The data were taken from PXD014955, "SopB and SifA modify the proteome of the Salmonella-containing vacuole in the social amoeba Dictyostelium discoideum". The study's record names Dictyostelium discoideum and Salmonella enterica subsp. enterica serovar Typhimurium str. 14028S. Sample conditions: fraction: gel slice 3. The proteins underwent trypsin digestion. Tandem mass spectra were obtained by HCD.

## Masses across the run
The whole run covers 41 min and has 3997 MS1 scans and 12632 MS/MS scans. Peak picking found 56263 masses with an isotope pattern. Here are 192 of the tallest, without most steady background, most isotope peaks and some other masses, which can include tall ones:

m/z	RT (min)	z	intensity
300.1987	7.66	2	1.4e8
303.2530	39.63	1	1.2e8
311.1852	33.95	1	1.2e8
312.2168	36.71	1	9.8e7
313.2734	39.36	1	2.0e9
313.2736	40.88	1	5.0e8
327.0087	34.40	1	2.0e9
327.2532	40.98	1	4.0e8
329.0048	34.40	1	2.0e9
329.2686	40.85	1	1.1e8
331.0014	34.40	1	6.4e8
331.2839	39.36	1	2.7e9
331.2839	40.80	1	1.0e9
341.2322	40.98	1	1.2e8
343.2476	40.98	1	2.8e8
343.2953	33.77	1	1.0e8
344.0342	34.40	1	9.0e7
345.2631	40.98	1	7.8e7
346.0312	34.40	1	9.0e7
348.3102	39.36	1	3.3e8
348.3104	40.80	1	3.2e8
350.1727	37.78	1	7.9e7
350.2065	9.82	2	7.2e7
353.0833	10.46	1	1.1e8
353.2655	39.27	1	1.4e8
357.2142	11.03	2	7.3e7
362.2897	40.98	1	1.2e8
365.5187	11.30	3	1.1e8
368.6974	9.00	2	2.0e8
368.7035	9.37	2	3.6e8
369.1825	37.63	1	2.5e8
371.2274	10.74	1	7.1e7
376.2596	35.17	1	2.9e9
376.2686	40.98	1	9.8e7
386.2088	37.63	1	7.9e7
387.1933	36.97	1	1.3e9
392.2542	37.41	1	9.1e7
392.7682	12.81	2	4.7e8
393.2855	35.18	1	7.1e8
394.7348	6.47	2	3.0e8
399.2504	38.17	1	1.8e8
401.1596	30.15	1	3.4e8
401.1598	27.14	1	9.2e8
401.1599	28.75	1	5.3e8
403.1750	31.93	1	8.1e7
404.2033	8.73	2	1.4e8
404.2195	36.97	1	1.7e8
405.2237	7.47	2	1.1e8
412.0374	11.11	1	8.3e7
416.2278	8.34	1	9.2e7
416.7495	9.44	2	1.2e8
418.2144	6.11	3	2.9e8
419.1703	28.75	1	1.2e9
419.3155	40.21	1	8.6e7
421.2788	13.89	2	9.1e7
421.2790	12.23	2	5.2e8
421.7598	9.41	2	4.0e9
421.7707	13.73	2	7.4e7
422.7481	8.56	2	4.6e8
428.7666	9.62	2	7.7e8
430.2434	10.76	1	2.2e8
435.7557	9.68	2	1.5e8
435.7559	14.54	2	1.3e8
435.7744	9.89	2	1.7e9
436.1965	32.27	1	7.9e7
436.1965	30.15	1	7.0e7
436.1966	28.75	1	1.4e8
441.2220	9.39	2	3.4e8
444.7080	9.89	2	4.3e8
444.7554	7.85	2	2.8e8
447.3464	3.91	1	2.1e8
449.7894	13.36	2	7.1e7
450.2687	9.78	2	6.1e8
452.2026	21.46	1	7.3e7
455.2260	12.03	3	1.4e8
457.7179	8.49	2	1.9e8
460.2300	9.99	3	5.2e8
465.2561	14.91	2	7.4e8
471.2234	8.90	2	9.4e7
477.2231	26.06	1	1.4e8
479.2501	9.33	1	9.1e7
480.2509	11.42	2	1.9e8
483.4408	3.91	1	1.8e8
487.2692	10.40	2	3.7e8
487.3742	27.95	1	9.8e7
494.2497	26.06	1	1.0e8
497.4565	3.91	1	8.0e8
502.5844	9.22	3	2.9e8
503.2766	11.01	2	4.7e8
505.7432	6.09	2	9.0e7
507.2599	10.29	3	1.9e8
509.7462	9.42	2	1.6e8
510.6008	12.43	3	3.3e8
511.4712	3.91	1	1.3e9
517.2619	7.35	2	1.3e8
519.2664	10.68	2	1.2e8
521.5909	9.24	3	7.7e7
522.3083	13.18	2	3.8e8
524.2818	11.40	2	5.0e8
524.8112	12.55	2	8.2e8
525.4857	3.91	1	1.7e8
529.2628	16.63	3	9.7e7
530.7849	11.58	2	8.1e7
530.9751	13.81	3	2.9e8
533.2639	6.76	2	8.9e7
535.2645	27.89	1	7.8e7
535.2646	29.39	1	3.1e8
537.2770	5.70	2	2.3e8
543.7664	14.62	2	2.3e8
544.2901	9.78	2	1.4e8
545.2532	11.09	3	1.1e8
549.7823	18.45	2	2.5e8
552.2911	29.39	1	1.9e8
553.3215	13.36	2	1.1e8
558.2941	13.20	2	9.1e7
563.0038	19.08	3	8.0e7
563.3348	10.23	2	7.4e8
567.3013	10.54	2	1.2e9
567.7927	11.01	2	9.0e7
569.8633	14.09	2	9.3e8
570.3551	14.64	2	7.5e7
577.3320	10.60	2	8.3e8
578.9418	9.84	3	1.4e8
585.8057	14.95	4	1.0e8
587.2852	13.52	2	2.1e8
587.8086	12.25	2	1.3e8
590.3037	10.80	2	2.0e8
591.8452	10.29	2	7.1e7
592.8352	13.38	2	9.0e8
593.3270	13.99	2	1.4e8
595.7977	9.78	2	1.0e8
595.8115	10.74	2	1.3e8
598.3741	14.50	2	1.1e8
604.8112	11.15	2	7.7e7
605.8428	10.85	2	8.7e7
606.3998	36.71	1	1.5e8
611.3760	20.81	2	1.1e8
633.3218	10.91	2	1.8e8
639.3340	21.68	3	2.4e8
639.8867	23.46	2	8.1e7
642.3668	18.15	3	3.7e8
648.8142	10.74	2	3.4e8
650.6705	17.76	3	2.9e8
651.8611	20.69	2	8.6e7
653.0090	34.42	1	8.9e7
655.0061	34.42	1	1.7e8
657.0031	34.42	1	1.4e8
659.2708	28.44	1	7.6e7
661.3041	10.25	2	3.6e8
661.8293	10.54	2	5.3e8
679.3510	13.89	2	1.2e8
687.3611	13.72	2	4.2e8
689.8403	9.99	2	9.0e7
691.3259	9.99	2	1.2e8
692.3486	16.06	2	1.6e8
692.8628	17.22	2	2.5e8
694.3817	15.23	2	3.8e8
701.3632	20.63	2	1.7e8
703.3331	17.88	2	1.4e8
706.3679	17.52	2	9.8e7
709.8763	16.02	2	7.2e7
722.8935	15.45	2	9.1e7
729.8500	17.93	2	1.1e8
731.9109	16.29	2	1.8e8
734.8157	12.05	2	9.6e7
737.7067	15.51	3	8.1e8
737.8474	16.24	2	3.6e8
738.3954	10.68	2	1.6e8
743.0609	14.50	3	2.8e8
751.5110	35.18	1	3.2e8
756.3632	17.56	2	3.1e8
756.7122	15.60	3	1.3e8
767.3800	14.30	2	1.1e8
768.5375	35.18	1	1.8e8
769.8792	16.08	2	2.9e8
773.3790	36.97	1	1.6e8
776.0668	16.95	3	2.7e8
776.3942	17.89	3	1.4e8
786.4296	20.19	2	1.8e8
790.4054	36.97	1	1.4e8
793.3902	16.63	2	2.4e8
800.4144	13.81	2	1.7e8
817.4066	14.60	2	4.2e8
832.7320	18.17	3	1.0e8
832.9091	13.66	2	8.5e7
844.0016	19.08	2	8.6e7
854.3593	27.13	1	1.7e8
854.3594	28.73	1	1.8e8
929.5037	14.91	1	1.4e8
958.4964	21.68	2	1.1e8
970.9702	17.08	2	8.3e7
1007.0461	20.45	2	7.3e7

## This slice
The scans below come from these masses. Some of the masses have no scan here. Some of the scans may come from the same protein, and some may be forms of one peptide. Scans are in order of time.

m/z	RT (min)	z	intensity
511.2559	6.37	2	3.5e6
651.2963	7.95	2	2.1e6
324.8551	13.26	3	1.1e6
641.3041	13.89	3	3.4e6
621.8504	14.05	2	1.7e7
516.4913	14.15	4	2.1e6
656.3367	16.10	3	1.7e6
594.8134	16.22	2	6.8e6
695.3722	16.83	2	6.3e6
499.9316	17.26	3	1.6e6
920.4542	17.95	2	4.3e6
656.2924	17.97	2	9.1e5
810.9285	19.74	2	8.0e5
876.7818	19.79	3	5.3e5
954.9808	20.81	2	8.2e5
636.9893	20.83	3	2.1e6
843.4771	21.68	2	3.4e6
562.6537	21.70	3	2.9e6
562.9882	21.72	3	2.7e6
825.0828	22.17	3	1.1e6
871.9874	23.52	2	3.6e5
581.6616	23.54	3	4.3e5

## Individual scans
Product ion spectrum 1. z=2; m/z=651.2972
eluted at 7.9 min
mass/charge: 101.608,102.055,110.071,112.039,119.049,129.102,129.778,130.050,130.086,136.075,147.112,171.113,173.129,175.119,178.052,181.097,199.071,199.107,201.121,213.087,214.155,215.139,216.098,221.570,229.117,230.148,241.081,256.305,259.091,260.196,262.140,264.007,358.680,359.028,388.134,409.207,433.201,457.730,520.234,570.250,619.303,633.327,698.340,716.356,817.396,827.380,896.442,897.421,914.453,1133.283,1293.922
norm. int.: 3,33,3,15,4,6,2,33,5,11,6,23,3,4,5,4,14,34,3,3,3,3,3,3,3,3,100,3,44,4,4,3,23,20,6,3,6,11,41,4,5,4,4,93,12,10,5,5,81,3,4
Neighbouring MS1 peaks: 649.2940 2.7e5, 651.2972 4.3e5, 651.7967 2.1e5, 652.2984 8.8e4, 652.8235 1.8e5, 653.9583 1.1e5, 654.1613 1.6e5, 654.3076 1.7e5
Match: [+42.0106]-SEEPTPVSGNDK 0.99
Source protein: Alpha-actinin A (abpA, P05095)
Fragment ions: a1 (102.055); y1-H2O (129.102); b1 (130.050); y1-NH3 (130.086); y1 (147.112); PT-CO internal (171.113); PT-H2O internal (181.097); PT internal (199.107); b2-H2O (241.081); b2 (259.091); y2 (262.140); y7(2+) (358.680); b3 (388.134); y8(2+) (409.207); y4 (433.201); y9(2+) (457.730); y5 (520.234); PVSGND internal (570.250); y6 (619.303); y7-H2O (698.340); y7 (716.356); y8 (817.396); y9-H2O (896.442); y9-NH3 (897.421); y9 (914.453)

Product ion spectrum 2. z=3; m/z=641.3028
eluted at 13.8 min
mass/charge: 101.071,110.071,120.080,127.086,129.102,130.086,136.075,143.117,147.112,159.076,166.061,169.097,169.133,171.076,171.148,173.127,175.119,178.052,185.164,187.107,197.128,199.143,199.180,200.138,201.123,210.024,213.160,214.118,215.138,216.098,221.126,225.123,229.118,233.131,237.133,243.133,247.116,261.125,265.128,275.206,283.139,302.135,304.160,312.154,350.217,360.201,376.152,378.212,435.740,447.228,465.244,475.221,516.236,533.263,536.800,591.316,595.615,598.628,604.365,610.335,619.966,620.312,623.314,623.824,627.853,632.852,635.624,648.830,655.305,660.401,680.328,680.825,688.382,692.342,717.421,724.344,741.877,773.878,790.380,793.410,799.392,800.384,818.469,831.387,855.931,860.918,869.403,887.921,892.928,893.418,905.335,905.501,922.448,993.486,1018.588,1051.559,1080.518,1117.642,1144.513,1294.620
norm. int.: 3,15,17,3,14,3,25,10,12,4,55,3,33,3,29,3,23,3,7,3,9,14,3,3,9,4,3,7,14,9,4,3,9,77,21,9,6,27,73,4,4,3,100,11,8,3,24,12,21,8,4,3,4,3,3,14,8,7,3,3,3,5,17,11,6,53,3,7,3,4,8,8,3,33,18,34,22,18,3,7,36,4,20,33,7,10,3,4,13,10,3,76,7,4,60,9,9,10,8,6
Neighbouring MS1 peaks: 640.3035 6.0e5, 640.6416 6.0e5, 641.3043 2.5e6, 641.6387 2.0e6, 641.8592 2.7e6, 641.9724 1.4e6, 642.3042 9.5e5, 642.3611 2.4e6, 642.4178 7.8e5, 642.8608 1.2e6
Match: M[+15.9949]LDVSDM[+15.9949]LDVVRPDER 0.99
Source protein: Alpha-actinin A (abpA, P05095)
Fragment ions: y1 (175.119); b2-CH4SO (197.128); a2 (233.131); b2 (261.125); DVS internal (302.135); y2 (304.160); b3-CH4SO (312.154); b3 (376.152); y7(2+) (435.740); a4 (447.228); b4 (475.221); y4 (516.236); y10-CH4SO(2+) (591.316); parent-CH4SO(3+) (619.966); y10(2+) (623.314); parent-NH3(3+) (635.624); y11-CH4SO(2+) (648.830); y11(2+) (680.825); y12-CH4SO(2+) (692.342); y12(2+) (724.344); y13-CH4SO(2+) (741.877); y13(2+) (773.878); y14-CH4SO(2+) (799.392); y14(2+) (831.387)

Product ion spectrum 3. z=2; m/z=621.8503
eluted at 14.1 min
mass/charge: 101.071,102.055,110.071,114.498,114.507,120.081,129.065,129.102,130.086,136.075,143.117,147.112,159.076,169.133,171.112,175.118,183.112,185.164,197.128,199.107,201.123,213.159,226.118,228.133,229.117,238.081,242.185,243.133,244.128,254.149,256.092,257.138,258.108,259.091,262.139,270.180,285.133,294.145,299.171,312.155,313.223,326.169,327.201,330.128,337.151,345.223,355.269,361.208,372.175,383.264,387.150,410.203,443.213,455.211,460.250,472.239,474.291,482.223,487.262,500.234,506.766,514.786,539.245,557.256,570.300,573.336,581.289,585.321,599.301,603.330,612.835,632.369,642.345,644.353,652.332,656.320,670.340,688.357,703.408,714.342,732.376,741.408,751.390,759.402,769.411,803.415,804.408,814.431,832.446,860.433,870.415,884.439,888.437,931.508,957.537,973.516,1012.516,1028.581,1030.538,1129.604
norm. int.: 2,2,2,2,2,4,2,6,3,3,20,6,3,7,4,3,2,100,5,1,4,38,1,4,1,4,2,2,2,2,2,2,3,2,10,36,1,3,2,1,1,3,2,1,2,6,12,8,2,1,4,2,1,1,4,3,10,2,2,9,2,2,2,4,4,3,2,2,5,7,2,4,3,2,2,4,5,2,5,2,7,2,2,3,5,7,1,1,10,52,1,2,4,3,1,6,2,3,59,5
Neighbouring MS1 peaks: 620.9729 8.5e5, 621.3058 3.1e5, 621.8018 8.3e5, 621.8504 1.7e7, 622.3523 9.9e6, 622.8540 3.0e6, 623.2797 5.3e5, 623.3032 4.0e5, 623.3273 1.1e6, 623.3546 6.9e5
Match: LVGIGAEELVDK 0.99
Source protein: Alpha-actinin A (abpA, P05095)
Fragment ions: GA-CO internal (101.071); imm(E) (102.055); GA internal (129.065); y1-H2O (129.102); y1-NH3 (130.086); GI-CO internal (143.117); y1 (147.112); GI internal (171.112); a2 (185.164); b2 (213.159); GIG internal (228.133); a3 (242.185); EL internal (243.133); y2-H2O (244.128); GAE internal (258.108); EE internal (259.091); y2 (262.139); b3 (270.180); GIGA internal (299.171); VGIG internal (327.201); AEE internal (330.128); a4 (355.269); y3 (361.208); EEL internal (372.175); b4 (383.264); GAEE internal (387.150); AEEL internal (443.213); y4 (474.291); y9(2+) (487.262); y10-H2O(2+) (506.766); y5-H2O (585.321); y5 (603.330); y6 (732.376); a8 (741.408); b8-H2O (751.390); b8 (769.411); y7 (803.415); y8 (860.433); y9 (973.516); y10 (1030.538); y11 (1129.604)

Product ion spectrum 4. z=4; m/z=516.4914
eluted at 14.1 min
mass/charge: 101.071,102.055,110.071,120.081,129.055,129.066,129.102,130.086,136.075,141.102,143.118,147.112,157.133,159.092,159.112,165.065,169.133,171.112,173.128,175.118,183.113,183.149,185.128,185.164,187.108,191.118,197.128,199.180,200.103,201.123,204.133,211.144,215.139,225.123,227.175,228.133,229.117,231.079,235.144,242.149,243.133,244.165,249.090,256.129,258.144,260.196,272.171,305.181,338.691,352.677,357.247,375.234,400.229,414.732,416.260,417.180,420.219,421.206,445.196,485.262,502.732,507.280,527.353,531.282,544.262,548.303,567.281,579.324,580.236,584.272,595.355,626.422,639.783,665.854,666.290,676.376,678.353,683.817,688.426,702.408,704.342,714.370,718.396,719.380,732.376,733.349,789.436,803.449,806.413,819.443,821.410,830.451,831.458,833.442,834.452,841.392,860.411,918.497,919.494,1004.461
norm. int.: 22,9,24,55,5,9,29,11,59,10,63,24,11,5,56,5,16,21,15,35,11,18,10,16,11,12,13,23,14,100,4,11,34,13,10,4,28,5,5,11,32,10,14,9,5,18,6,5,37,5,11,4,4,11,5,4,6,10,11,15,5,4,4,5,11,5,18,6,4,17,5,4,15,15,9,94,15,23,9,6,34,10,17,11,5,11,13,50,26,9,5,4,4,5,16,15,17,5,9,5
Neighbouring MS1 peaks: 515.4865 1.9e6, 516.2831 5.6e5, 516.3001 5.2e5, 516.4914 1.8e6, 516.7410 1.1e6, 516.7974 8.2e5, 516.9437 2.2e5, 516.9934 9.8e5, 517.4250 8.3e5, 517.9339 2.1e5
Match: SVM[+15.9949]TYVAQYYHHFSASR 0.99
Source protein: Alpha-actinin A (abpA, P05095)
Fragment ions: imm(Q) (101.071); imm(H) (110.071); imm(F) (120.081); imm(Y) (136.075); a2 (159.112); y1 (175.118); b2 (187.108); y6(2+) (352.677); b4-H2O (417.180); y4 (420.219); y7(2+) (421.206); y8(2+) (502.732); y5 (567.281); b5-H2O (580.236); y9(2+) (584.272); y10-NH3(2+) (639.783); y11(2+) (683.817); y6 (704.342); y12(2+) (733.349); y7 (841.392); y8 (1004.461)

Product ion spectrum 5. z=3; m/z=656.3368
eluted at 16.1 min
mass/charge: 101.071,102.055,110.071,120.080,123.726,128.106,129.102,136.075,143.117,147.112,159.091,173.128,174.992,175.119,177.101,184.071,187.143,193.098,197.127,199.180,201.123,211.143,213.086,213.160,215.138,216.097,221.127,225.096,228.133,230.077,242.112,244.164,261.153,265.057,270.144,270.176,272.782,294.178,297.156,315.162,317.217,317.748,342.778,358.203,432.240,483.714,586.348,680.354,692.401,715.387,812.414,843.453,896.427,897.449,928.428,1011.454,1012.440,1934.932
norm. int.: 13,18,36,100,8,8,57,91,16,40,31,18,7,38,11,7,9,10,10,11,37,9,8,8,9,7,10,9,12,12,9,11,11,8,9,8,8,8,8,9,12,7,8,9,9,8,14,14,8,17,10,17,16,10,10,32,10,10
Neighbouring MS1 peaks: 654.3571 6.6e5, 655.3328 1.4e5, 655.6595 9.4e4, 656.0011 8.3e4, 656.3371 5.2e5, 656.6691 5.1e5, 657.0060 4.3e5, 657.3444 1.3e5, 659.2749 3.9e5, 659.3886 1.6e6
Match: KLGSSIEQIDTDFTDGIK 0.99
Source protein: Alpha-actinin A (abpA, P05095)
Fragment ions: imm(Q) (101.071); imm(E) (102.055); imm(F) (120.080); y1-H2O (129.102); y1 (147.112); b5-H2O(2+) (228.133); y3 (317.217); b7(2+) (358.203); y4 (432.240); b6 (586.348); y6 (680.354); b7 (715.387); b8 (843.453); y8 (896.427); y9 (1011.454)

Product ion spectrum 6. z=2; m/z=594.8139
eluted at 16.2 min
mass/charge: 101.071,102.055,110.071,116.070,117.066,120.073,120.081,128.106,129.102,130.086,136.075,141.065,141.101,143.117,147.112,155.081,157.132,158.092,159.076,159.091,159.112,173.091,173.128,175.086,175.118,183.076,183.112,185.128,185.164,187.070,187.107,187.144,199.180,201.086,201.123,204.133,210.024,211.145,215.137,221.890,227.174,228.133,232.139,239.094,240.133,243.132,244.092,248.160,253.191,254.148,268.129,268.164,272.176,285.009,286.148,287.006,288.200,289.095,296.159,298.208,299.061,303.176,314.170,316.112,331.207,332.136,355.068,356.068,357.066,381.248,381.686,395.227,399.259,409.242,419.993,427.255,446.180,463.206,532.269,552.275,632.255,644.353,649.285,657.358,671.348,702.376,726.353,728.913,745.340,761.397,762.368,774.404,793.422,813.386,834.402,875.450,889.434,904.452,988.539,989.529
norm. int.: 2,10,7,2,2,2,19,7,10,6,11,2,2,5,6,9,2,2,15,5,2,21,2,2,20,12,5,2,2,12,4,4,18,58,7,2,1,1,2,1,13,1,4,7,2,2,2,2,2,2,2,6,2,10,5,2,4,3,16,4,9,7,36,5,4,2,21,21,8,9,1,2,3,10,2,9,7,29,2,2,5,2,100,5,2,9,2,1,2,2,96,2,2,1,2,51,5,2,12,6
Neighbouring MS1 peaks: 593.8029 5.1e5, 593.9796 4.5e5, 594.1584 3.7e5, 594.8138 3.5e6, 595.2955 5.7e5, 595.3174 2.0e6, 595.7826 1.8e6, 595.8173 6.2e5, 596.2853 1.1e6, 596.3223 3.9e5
Match: EALLLWC[+57.0215]QR 0.99
Source protein: Alpha-actinin A (abpA, P05095)
Fragment ions: imm(Q) (101.071); a1 (102.055); AL-CO internal (157.132); y1-NH3 (158.092); imm(W) (159.091); a2 (173.091); y1 (175.118); b2-H2O (183.076); AL internal (185.128); LL-CO internal (199.180); b2 (201.086); LL internal (227.174); y2-NH3 (286.148); C[+57.0215]Q internal (289.095); b3-H2O (296.159); y2 (303.176); b3 (314.170); y5(2+) (381.686); a4 (399.259); b4-H2O (409.242); b4 (427.255); y3-NH3 (446.180); y3 (463.206); y4-NH3 (632.255); y4 (649.285); y5-NH3 (745.340); y5 (762.368); y6 (875.450); y7 (988.539)

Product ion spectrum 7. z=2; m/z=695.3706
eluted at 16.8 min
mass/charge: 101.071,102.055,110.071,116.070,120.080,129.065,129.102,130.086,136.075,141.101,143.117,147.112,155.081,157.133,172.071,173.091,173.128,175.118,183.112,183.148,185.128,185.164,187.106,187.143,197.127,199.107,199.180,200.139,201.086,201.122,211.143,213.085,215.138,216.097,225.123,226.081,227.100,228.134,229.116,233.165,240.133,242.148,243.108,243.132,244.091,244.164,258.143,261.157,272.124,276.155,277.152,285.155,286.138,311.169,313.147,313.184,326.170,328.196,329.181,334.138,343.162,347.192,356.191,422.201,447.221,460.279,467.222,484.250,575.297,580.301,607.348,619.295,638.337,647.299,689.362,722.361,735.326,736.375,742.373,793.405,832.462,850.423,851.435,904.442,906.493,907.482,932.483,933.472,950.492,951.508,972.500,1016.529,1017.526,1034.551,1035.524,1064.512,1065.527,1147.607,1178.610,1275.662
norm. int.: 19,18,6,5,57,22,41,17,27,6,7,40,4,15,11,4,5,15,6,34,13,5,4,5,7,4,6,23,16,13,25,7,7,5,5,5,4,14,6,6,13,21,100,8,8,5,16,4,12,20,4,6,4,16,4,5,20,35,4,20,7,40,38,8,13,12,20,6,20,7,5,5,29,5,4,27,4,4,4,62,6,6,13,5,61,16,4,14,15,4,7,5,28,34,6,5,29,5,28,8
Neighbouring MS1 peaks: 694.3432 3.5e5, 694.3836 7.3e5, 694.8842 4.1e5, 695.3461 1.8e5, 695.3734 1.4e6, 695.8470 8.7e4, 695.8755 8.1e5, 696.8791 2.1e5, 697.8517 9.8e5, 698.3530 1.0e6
Match: AGNLQLAFDIAEK 0.99
Source protein: Alpha-actinin A (abpA, P05095)
Fragment ions: a2 (101.071); imm(E) (102.055); imm(F) (120.080); b2 (129.065); y1-H2O (129.102); y1-NH3 (130.086); y1 (147.112); LA-CO internal (157.133); GN internal (172.071); AE-CO internal (173.091); LA internal (185.128); NL-CO internal (200.139); AE internal (201.086); DI-CO internal (201.122); b3-NH3 (226.081); NL internal (228.134); DI internal (229.116); LQ internal (242.148); b3 (243.108); y2-H2O (258.143); y2 (276.155); GNL internal (285.155); QLA internal (313.184); a4 (328.196); y3-H2O (329.181); AFD internal (334.138); y3 (347.192); b4 (356.191); LAFD internal (447.221); y4 (460.279); b5-NH3 (467.222); b5 (484.250); y5 (575.297); b6-NH3 (580.301); y6 (722.361); y7 (793.405); y8 (906.493); y9-H2O (1016.529); y9-NH3 (1017.526); y9 (1034.551)

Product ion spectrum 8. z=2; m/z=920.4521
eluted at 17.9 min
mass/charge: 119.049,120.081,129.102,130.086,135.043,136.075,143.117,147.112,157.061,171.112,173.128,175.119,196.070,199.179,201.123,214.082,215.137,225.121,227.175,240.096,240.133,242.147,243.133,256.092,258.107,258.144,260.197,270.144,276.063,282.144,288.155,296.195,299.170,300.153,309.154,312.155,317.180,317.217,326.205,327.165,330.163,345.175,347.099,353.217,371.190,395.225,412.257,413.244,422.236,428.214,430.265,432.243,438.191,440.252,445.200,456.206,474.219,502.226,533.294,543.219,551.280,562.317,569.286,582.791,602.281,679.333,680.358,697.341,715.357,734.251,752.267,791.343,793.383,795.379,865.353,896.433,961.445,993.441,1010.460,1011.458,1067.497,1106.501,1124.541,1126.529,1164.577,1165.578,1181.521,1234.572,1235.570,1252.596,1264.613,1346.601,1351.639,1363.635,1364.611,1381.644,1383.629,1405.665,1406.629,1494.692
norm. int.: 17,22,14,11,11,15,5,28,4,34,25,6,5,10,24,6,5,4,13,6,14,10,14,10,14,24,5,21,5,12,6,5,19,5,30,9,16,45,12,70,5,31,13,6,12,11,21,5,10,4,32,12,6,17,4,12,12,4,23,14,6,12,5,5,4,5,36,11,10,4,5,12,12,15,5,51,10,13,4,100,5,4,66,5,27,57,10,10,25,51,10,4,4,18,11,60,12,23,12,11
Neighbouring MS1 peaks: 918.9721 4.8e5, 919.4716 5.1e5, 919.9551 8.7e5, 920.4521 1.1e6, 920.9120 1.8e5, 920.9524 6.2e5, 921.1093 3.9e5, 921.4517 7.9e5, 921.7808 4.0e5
Match: LGSSIEQIDTDFTDGIK isolated at M+1 0.99
Source protein: Alpha-actinin A (abpA, P05095)
Fragment ions: imm(F) (120.081); y1-H2O (129.102); y1-NH3 (130.086); a2 (143.117); y1 (147.112); b2 (171.112); SI-CO internal (173.128); SI internal (201.123); IE-CO internal (215.137); IE-H2O internal (225.121); EQ-H2O internal (240.096); b3-H2O (240.133); QI internal (242.147); IE internal (243.133); EQ internal (258.107); b3 (258.144); y2 (260.197); SSI-H2O internal (270.144); SSI internal (288.155); SIE-H2O internal (312.155); a4 (317.180); y3 (317.217); b4-H2O (327.165); SIE internal (330.163); b4 (345.175); IEQ internal (371.190); y4 (432.243); b5-H2O (440.252); y5 (533.294); b6-H2O (569.286); y6 (680.358); b7 (715.357); y7 (795.379); y8 (896.433); y9-H2O (993.441); y9 (1011.458); y10 (1124.541); y11-NH3 (1235.570); y11 (1252.596); y12-H2O (1363.635); y12-NH3 (1364.611); y12 (1381.644)

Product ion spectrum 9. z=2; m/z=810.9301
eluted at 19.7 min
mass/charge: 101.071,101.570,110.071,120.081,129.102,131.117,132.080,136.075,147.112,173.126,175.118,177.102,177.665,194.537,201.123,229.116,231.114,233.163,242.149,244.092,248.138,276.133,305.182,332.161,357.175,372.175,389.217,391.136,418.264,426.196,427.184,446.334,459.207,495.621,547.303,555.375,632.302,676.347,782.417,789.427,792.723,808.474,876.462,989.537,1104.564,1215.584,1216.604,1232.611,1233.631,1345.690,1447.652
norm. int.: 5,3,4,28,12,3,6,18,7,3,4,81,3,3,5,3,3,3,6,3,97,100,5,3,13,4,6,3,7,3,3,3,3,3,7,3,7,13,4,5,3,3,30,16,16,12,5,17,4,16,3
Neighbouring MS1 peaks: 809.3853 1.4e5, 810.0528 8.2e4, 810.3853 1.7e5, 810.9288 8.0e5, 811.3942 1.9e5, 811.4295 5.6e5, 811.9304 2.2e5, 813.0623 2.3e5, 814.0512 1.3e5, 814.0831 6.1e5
Match: [+57.0215]-FAIQDISIEELSAK 0.70
Source protein: Alpha-actinin A (abpA, P05095), if the peptide is right
Fragment ions: imm(Q) (101.071); imm(F) (120.081); y1-H2O (129.102); y1 (147.112); a1 (177.102); y2-NH3 (201.123); DI internal (229.116); IQ internal (242.149); QD internal (244.092); a2 (248.138); b2 (276.133); y3 (305.182); IQD internal (357.175); IEE internal (372.175); b3 (389.217); y4 (418.264); SIEE internal (459.207); y5 (547.303); b5 (632.302); y6 (676.347); y7 (789.427); y8 (876.462); y9 (989.537); y10 (1104.564); y11-NH3 (1215.584); y11 (1232.611)

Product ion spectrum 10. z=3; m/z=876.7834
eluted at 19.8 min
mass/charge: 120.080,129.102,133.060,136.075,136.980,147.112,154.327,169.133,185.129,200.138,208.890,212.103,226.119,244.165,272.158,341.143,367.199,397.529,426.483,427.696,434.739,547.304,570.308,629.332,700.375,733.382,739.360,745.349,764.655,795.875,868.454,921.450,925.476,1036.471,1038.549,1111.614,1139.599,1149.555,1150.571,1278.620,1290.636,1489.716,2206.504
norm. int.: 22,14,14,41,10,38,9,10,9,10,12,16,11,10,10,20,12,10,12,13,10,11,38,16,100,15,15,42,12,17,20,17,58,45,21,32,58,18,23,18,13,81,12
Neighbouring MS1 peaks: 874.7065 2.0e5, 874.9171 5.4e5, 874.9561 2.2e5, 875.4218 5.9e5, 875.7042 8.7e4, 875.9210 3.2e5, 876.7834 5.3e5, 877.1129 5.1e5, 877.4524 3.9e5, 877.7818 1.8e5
Match: REPFVAPAGLTPNEIDSTWSALEK 0.90
Source protein: Alpha-actinin A (abpA, P05095)
Fragment ions: imm(F) (120.080); y1-H2O (129.102); y1 (147.112); PN internal (212.103); GLT internal (272.158); PNE internal (341.143); y6(2+) (367.199); b8(2+) (434.739); y5 (547.304); b11(2+) (570.308); b5 (629.332); b6 (700.375); y6 (733.382); y13(2+) (745.349); y14(2+) (795.875); b8 (868.454); y8 (921.450); b9 (925.476); y9 (1036.471); b10 (1038.549); a11 (1111.614); b11 (1139.599); y10 (1149.555); y11 (1278.620); y13 (1489.716)

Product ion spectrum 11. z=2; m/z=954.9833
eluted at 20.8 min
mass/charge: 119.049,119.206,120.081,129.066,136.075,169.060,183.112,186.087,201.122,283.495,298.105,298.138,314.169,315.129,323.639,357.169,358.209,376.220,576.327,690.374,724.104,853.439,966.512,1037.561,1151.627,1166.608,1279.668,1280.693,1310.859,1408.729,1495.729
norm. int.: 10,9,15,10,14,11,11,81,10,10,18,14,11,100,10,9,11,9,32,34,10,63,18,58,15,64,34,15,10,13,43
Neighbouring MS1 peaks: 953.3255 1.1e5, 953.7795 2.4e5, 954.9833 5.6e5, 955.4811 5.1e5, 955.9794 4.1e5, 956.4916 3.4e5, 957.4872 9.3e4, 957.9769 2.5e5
Match: GQEVSELEAIYNSLQTK 0.99
Source protein: Alpha-actinin A (abpA, P05095)
Fragment ions: imm(Y) (136.075); b2-NH3 (169.060); SL-H2O internal (183.112); b2 (186.087); SL internal (201.122); b3-NH3 (298.105); LEA internal (314.169); b3 (315.129); y3-H2O (358.209); y3 (376.220); y5 (576.327); y6 (690.374); y7 (853.439); y8 (966.512); y9 (1037.561); y10 (1166.608); y11 (1279.668); y12 (1408.729)

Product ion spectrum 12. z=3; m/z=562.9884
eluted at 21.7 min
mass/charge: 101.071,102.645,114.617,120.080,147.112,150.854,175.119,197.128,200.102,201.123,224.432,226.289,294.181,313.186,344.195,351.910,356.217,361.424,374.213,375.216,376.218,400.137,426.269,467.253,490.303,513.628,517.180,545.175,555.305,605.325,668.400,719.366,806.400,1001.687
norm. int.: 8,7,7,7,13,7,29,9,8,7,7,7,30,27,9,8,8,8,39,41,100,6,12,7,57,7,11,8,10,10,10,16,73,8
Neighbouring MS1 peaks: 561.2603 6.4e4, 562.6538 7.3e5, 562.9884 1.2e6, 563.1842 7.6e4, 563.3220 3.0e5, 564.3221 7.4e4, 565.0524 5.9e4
Match: LAQLLEVISNDPVFK isolated at M+1 0.99
Source protein: Alpha-actinin A (abpA, P05095)
Fragment ions: imm(Q) (101.071); imm(F) (120.080); y1 (147.112); y3(2+) (197.128); AQ internal (200.102); IS internal (201.123); y2 (294.181); b3 (313.186); PVF internal (344.195); LLE internal (356.217); y3-NH3 (376.218); b4 (426.269); y4 (490.303); y5 (605.325); b6 (668.400); y6 (719.366); y7 (806.400)

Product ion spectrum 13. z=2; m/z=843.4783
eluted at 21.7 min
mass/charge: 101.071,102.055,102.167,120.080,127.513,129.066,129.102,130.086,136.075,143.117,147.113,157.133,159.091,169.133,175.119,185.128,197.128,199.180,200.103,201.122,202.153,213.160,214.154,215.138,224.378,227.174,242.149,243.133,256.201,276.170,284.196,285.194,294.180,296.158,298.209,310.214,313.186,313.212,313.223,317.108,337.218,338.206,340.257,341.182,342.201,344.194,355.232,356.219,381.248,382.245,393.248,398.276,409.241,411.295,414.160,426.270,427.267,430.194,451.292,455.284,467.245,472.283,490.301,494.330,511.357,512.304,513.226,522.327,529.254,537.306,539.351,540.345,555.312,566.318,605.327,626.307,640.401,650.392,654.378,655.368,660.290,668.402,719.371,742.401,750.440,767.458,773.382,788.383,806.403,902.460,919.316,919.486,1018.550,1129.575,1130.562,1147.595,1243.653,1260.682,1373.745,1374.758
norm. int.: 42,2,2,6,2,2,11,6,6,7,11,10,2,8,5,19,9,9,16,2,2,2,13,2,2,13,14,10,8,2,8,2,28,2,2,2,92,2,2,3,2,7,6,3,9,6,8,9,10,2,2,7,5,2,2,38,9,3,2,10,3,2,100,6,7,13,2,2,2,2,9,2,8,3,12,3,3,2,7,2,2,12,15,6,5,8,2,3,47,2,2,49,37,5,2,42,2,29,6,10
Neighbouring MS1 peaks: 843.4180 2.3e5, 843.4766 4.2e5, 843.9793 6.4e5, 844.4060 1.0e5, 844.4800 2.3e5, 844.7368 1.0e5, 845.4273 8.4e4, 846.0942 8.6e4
Match: LAQLLEVISNDPVFK 0.99
Source protein: Alpha-actinin A (abpA, P05095)
Fragment ions: imm(Q) (101.071); imm(E) (102.055); imm(F) (120.080); y1-H2O (129.102); y1-NH3 (130.086); y1 (147.113); a2 (157.133); PV-CO internal (169.133); b2 (185.128); PV internal (197.128); LL-CO internal (199.180); AQ internal (200.103); IS internal (201.122); VI internal (213.160); QL-CO internal (214.154); LE-CO internal (215.138); LL internal (227.174); QL internal (242.149); LE internal (243.133); y2-H2O (276.170); a3 (285.194); y2 (294.180); b3-NH3 (296.158); b3 (313.186); SND internal (317.108); LLE-H2O internal (338.206); LEV internal (342.201); PVF internal (344.194); QLL internal (355.232); LLE internal (356.219); y3 (393.248); a4 (398.276); b4-NH3 (409.241); SNDP internal (414.160); b4 (426.270); ISND internal (430.194); LLEV internal (455.284); y4 (490.301); a5 (511.357); b5-NH3 (522.327); b5 (539.351); y5 (605.327); a6 (640.401); b6 (668.402); y6 (719.371); b7-NH3 (750.440); b7 (767.458); y7 (806.403); y8-NH3 (902.460); y8 (919.486); y9 (1018.550); y10-H2O (1129.575); y10-NH3 (1130.562); y10 (1147.595); y11-NH3 (1243.653); y11 (1260.682); b13-H2O (1374.758)

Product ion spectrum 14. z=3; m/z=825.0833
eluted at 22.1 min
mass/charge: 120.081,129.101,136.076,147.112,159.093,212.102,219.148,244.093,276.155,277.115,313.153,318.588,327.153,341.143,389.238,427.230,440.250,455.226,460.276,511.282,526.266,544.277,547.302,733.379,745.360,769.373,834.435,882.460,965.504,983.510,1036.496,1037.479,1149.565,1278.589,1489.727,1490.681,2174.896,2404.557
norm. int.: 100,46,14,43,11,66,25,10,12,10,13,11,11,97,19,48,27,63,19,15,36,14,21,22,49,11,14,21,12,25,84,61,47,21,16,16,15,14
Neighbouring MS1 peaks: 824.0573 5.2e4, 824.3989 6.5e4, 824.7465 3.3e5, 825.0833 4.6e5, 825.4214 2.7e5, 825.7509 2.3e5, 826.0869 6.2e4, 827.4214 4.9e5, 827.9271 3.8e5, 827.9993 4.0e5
Match: EPFVAPAGLTPNEIDSTWSALEK isolated at M+1 0.99
Source protein: Alpha-actinin A (abpA, P05095)
Fragment ions: imm(F) (120.081); y1-H2O (129.101); y1 (147.112); imm(W) (159.093); PN internal (212.102); NE internal (244.093); y2 (276.155); PNE internal (341.143); y3 (389.238); PAGLT internal (440.250); b4-H2O (455.226); y4 (460.276); b5-H2O (526.266); b5 (544.277); y5 (547.302); y6 (733.379); y13(2+) (745.360); b8 (769.373); y7 (834.435); b9 (882.460); b10-H2O (965.504); b10 (983.510); y9 (1036.496); y10 (1149.565); y13 (1489.727)

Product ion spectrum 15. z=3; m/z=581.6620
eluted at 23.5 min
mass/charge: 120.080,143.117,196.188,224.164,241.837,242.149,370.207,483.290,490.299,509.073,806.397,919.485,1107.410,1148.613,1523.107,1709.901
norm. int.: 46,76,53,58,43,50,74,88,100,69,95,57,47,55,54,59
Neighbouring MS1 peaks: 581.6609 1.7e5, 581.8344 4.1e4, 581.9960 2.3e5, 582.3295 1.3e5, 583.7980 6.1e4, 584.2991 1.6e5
Match: [+57.0215]-LAQLLEVISNDPVFK 0.40
Source protein: Alpha-actinin A (abpA, P05095), if the peptide is right
Fragment ions: imm(F) (120.080); a1 (143.117); b2 (242.149); b3 (370.207); b4 (483.290); y4 (490.299); y7 (806.397); y8 (919.485)

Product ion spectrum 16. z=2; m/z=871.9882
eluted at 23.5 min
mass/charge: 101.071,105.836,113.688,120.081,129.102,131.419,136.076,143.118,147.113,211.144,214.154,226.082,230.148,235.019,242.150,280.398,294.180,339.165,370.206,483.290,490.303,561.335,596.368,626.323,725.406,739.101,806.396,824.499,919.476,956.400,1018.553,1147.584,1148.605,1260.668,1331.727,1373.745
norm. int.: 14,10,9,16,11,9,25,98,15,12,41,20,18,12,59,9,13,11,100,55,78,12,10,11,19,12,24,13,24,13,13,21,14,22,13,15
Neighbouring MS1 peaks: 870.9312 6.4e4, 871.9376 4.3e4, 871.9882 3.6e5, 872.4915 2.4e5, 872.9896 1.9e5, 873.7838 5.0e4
Compared with scan 13, the neutral mass is about 57.02 Da heavier. Recurring here: scan 13's y1, y2, y4, y7, y8, y9, y10 and y11. Moved by the same mass: that scan's b2 to 242.150, b3 to 370.206, b4 to 483.290, b5 to 596.368, b6 to 725.406.
Match: [+57.0215]-LAQLLEVISNDPVFK 0.75
Source protein: Alpha-actinin A (abpA, P05095), if the peptide is right
Fragment ions: imm(Q) (101.071); imm(F) (120.081); y1-H2O (129.102); a1 (143.118); y1 (147.113); a2 (214.154); b2 (242.150); y2 (294.180); b3 (370.206); b4 (483.290); y4 (490.303); b5 (596.368); b6 (725.406); y7 (806.396); b7 (824.499); y8 (919.476); y9 (1018.553); y10 (1147.584); y11 (1260.668); y12 (1373.745)

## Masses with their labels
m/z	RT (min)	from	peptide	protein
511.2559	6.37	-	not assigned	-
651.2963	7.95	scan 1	[+42.0106]-SEEPTPVSGNDK	abpA
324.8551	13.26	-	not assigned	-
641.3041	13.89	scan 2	M[+15.9949]LDVSDM[+15.9949]LDVVRPDER	abpA
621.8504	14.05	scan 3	LVGIGAEELVDK	abpA
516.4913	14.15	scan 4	SVM[+15.9949]TYVAQYYHHFSASR	abpA
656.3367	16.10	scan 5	KLGSSIEQIDTDFTDGIK	abpA
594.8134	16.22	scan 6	EALLLWC[+57.0215]QR	abpA
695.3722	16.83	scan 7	AGNLQLAFDIAEK	abpA
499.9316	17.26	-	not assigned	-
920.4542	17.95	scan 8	LGSSIEQIDTDFTDGIK isolated at M+1	abpA
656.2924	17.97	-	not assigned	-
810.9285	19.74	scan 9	[+57.0215]-FAIQDISIEELSAK (uncertain)	abpA, if the peptide is right
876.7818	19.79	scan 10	REPFVAPAGLTPNEIDSTWSALEK	abpA
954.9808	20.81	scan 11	GQEVSELEAIYNSLQTK	abpA
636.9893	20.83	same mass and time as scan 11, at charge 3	GQEVSELEAIYNSLQTK	abpA
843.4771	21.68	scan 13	LAQLLEVISNDPVFK	abpA
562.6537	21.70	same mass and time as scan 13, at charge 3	LAQLLEVISNDPVFK	abpA
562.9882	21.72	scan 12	LAQLLEVISNDPVFK isolated at M+1	abpA
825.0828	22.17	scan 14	EPFVAPAGLTPNEIDSTWSALEK isolated at M+1	abpA
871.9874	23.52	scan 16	[+57.0215]-LAQLLEVISNDPVFK (uncertain)	abpA, if the peptide is right
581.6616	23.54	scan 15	[+57.0215]-LAQLLEVISNDPVFK (only a guess)	abpA, if the peptide is right

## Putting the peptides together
- Scans 1, 2, 3, 4, 5, 6, 7, 8, 10, 11, 12, 13 and 14: 12 peptides of Alpha-actinin A (abpA, P05095). These scans cover residues 2-13, 38-70, 99-110, 140-148, 194-206, 213-245, 320-336 and 342-365 of its 861 residues. Scans 9, 15 and 16 may belong here too.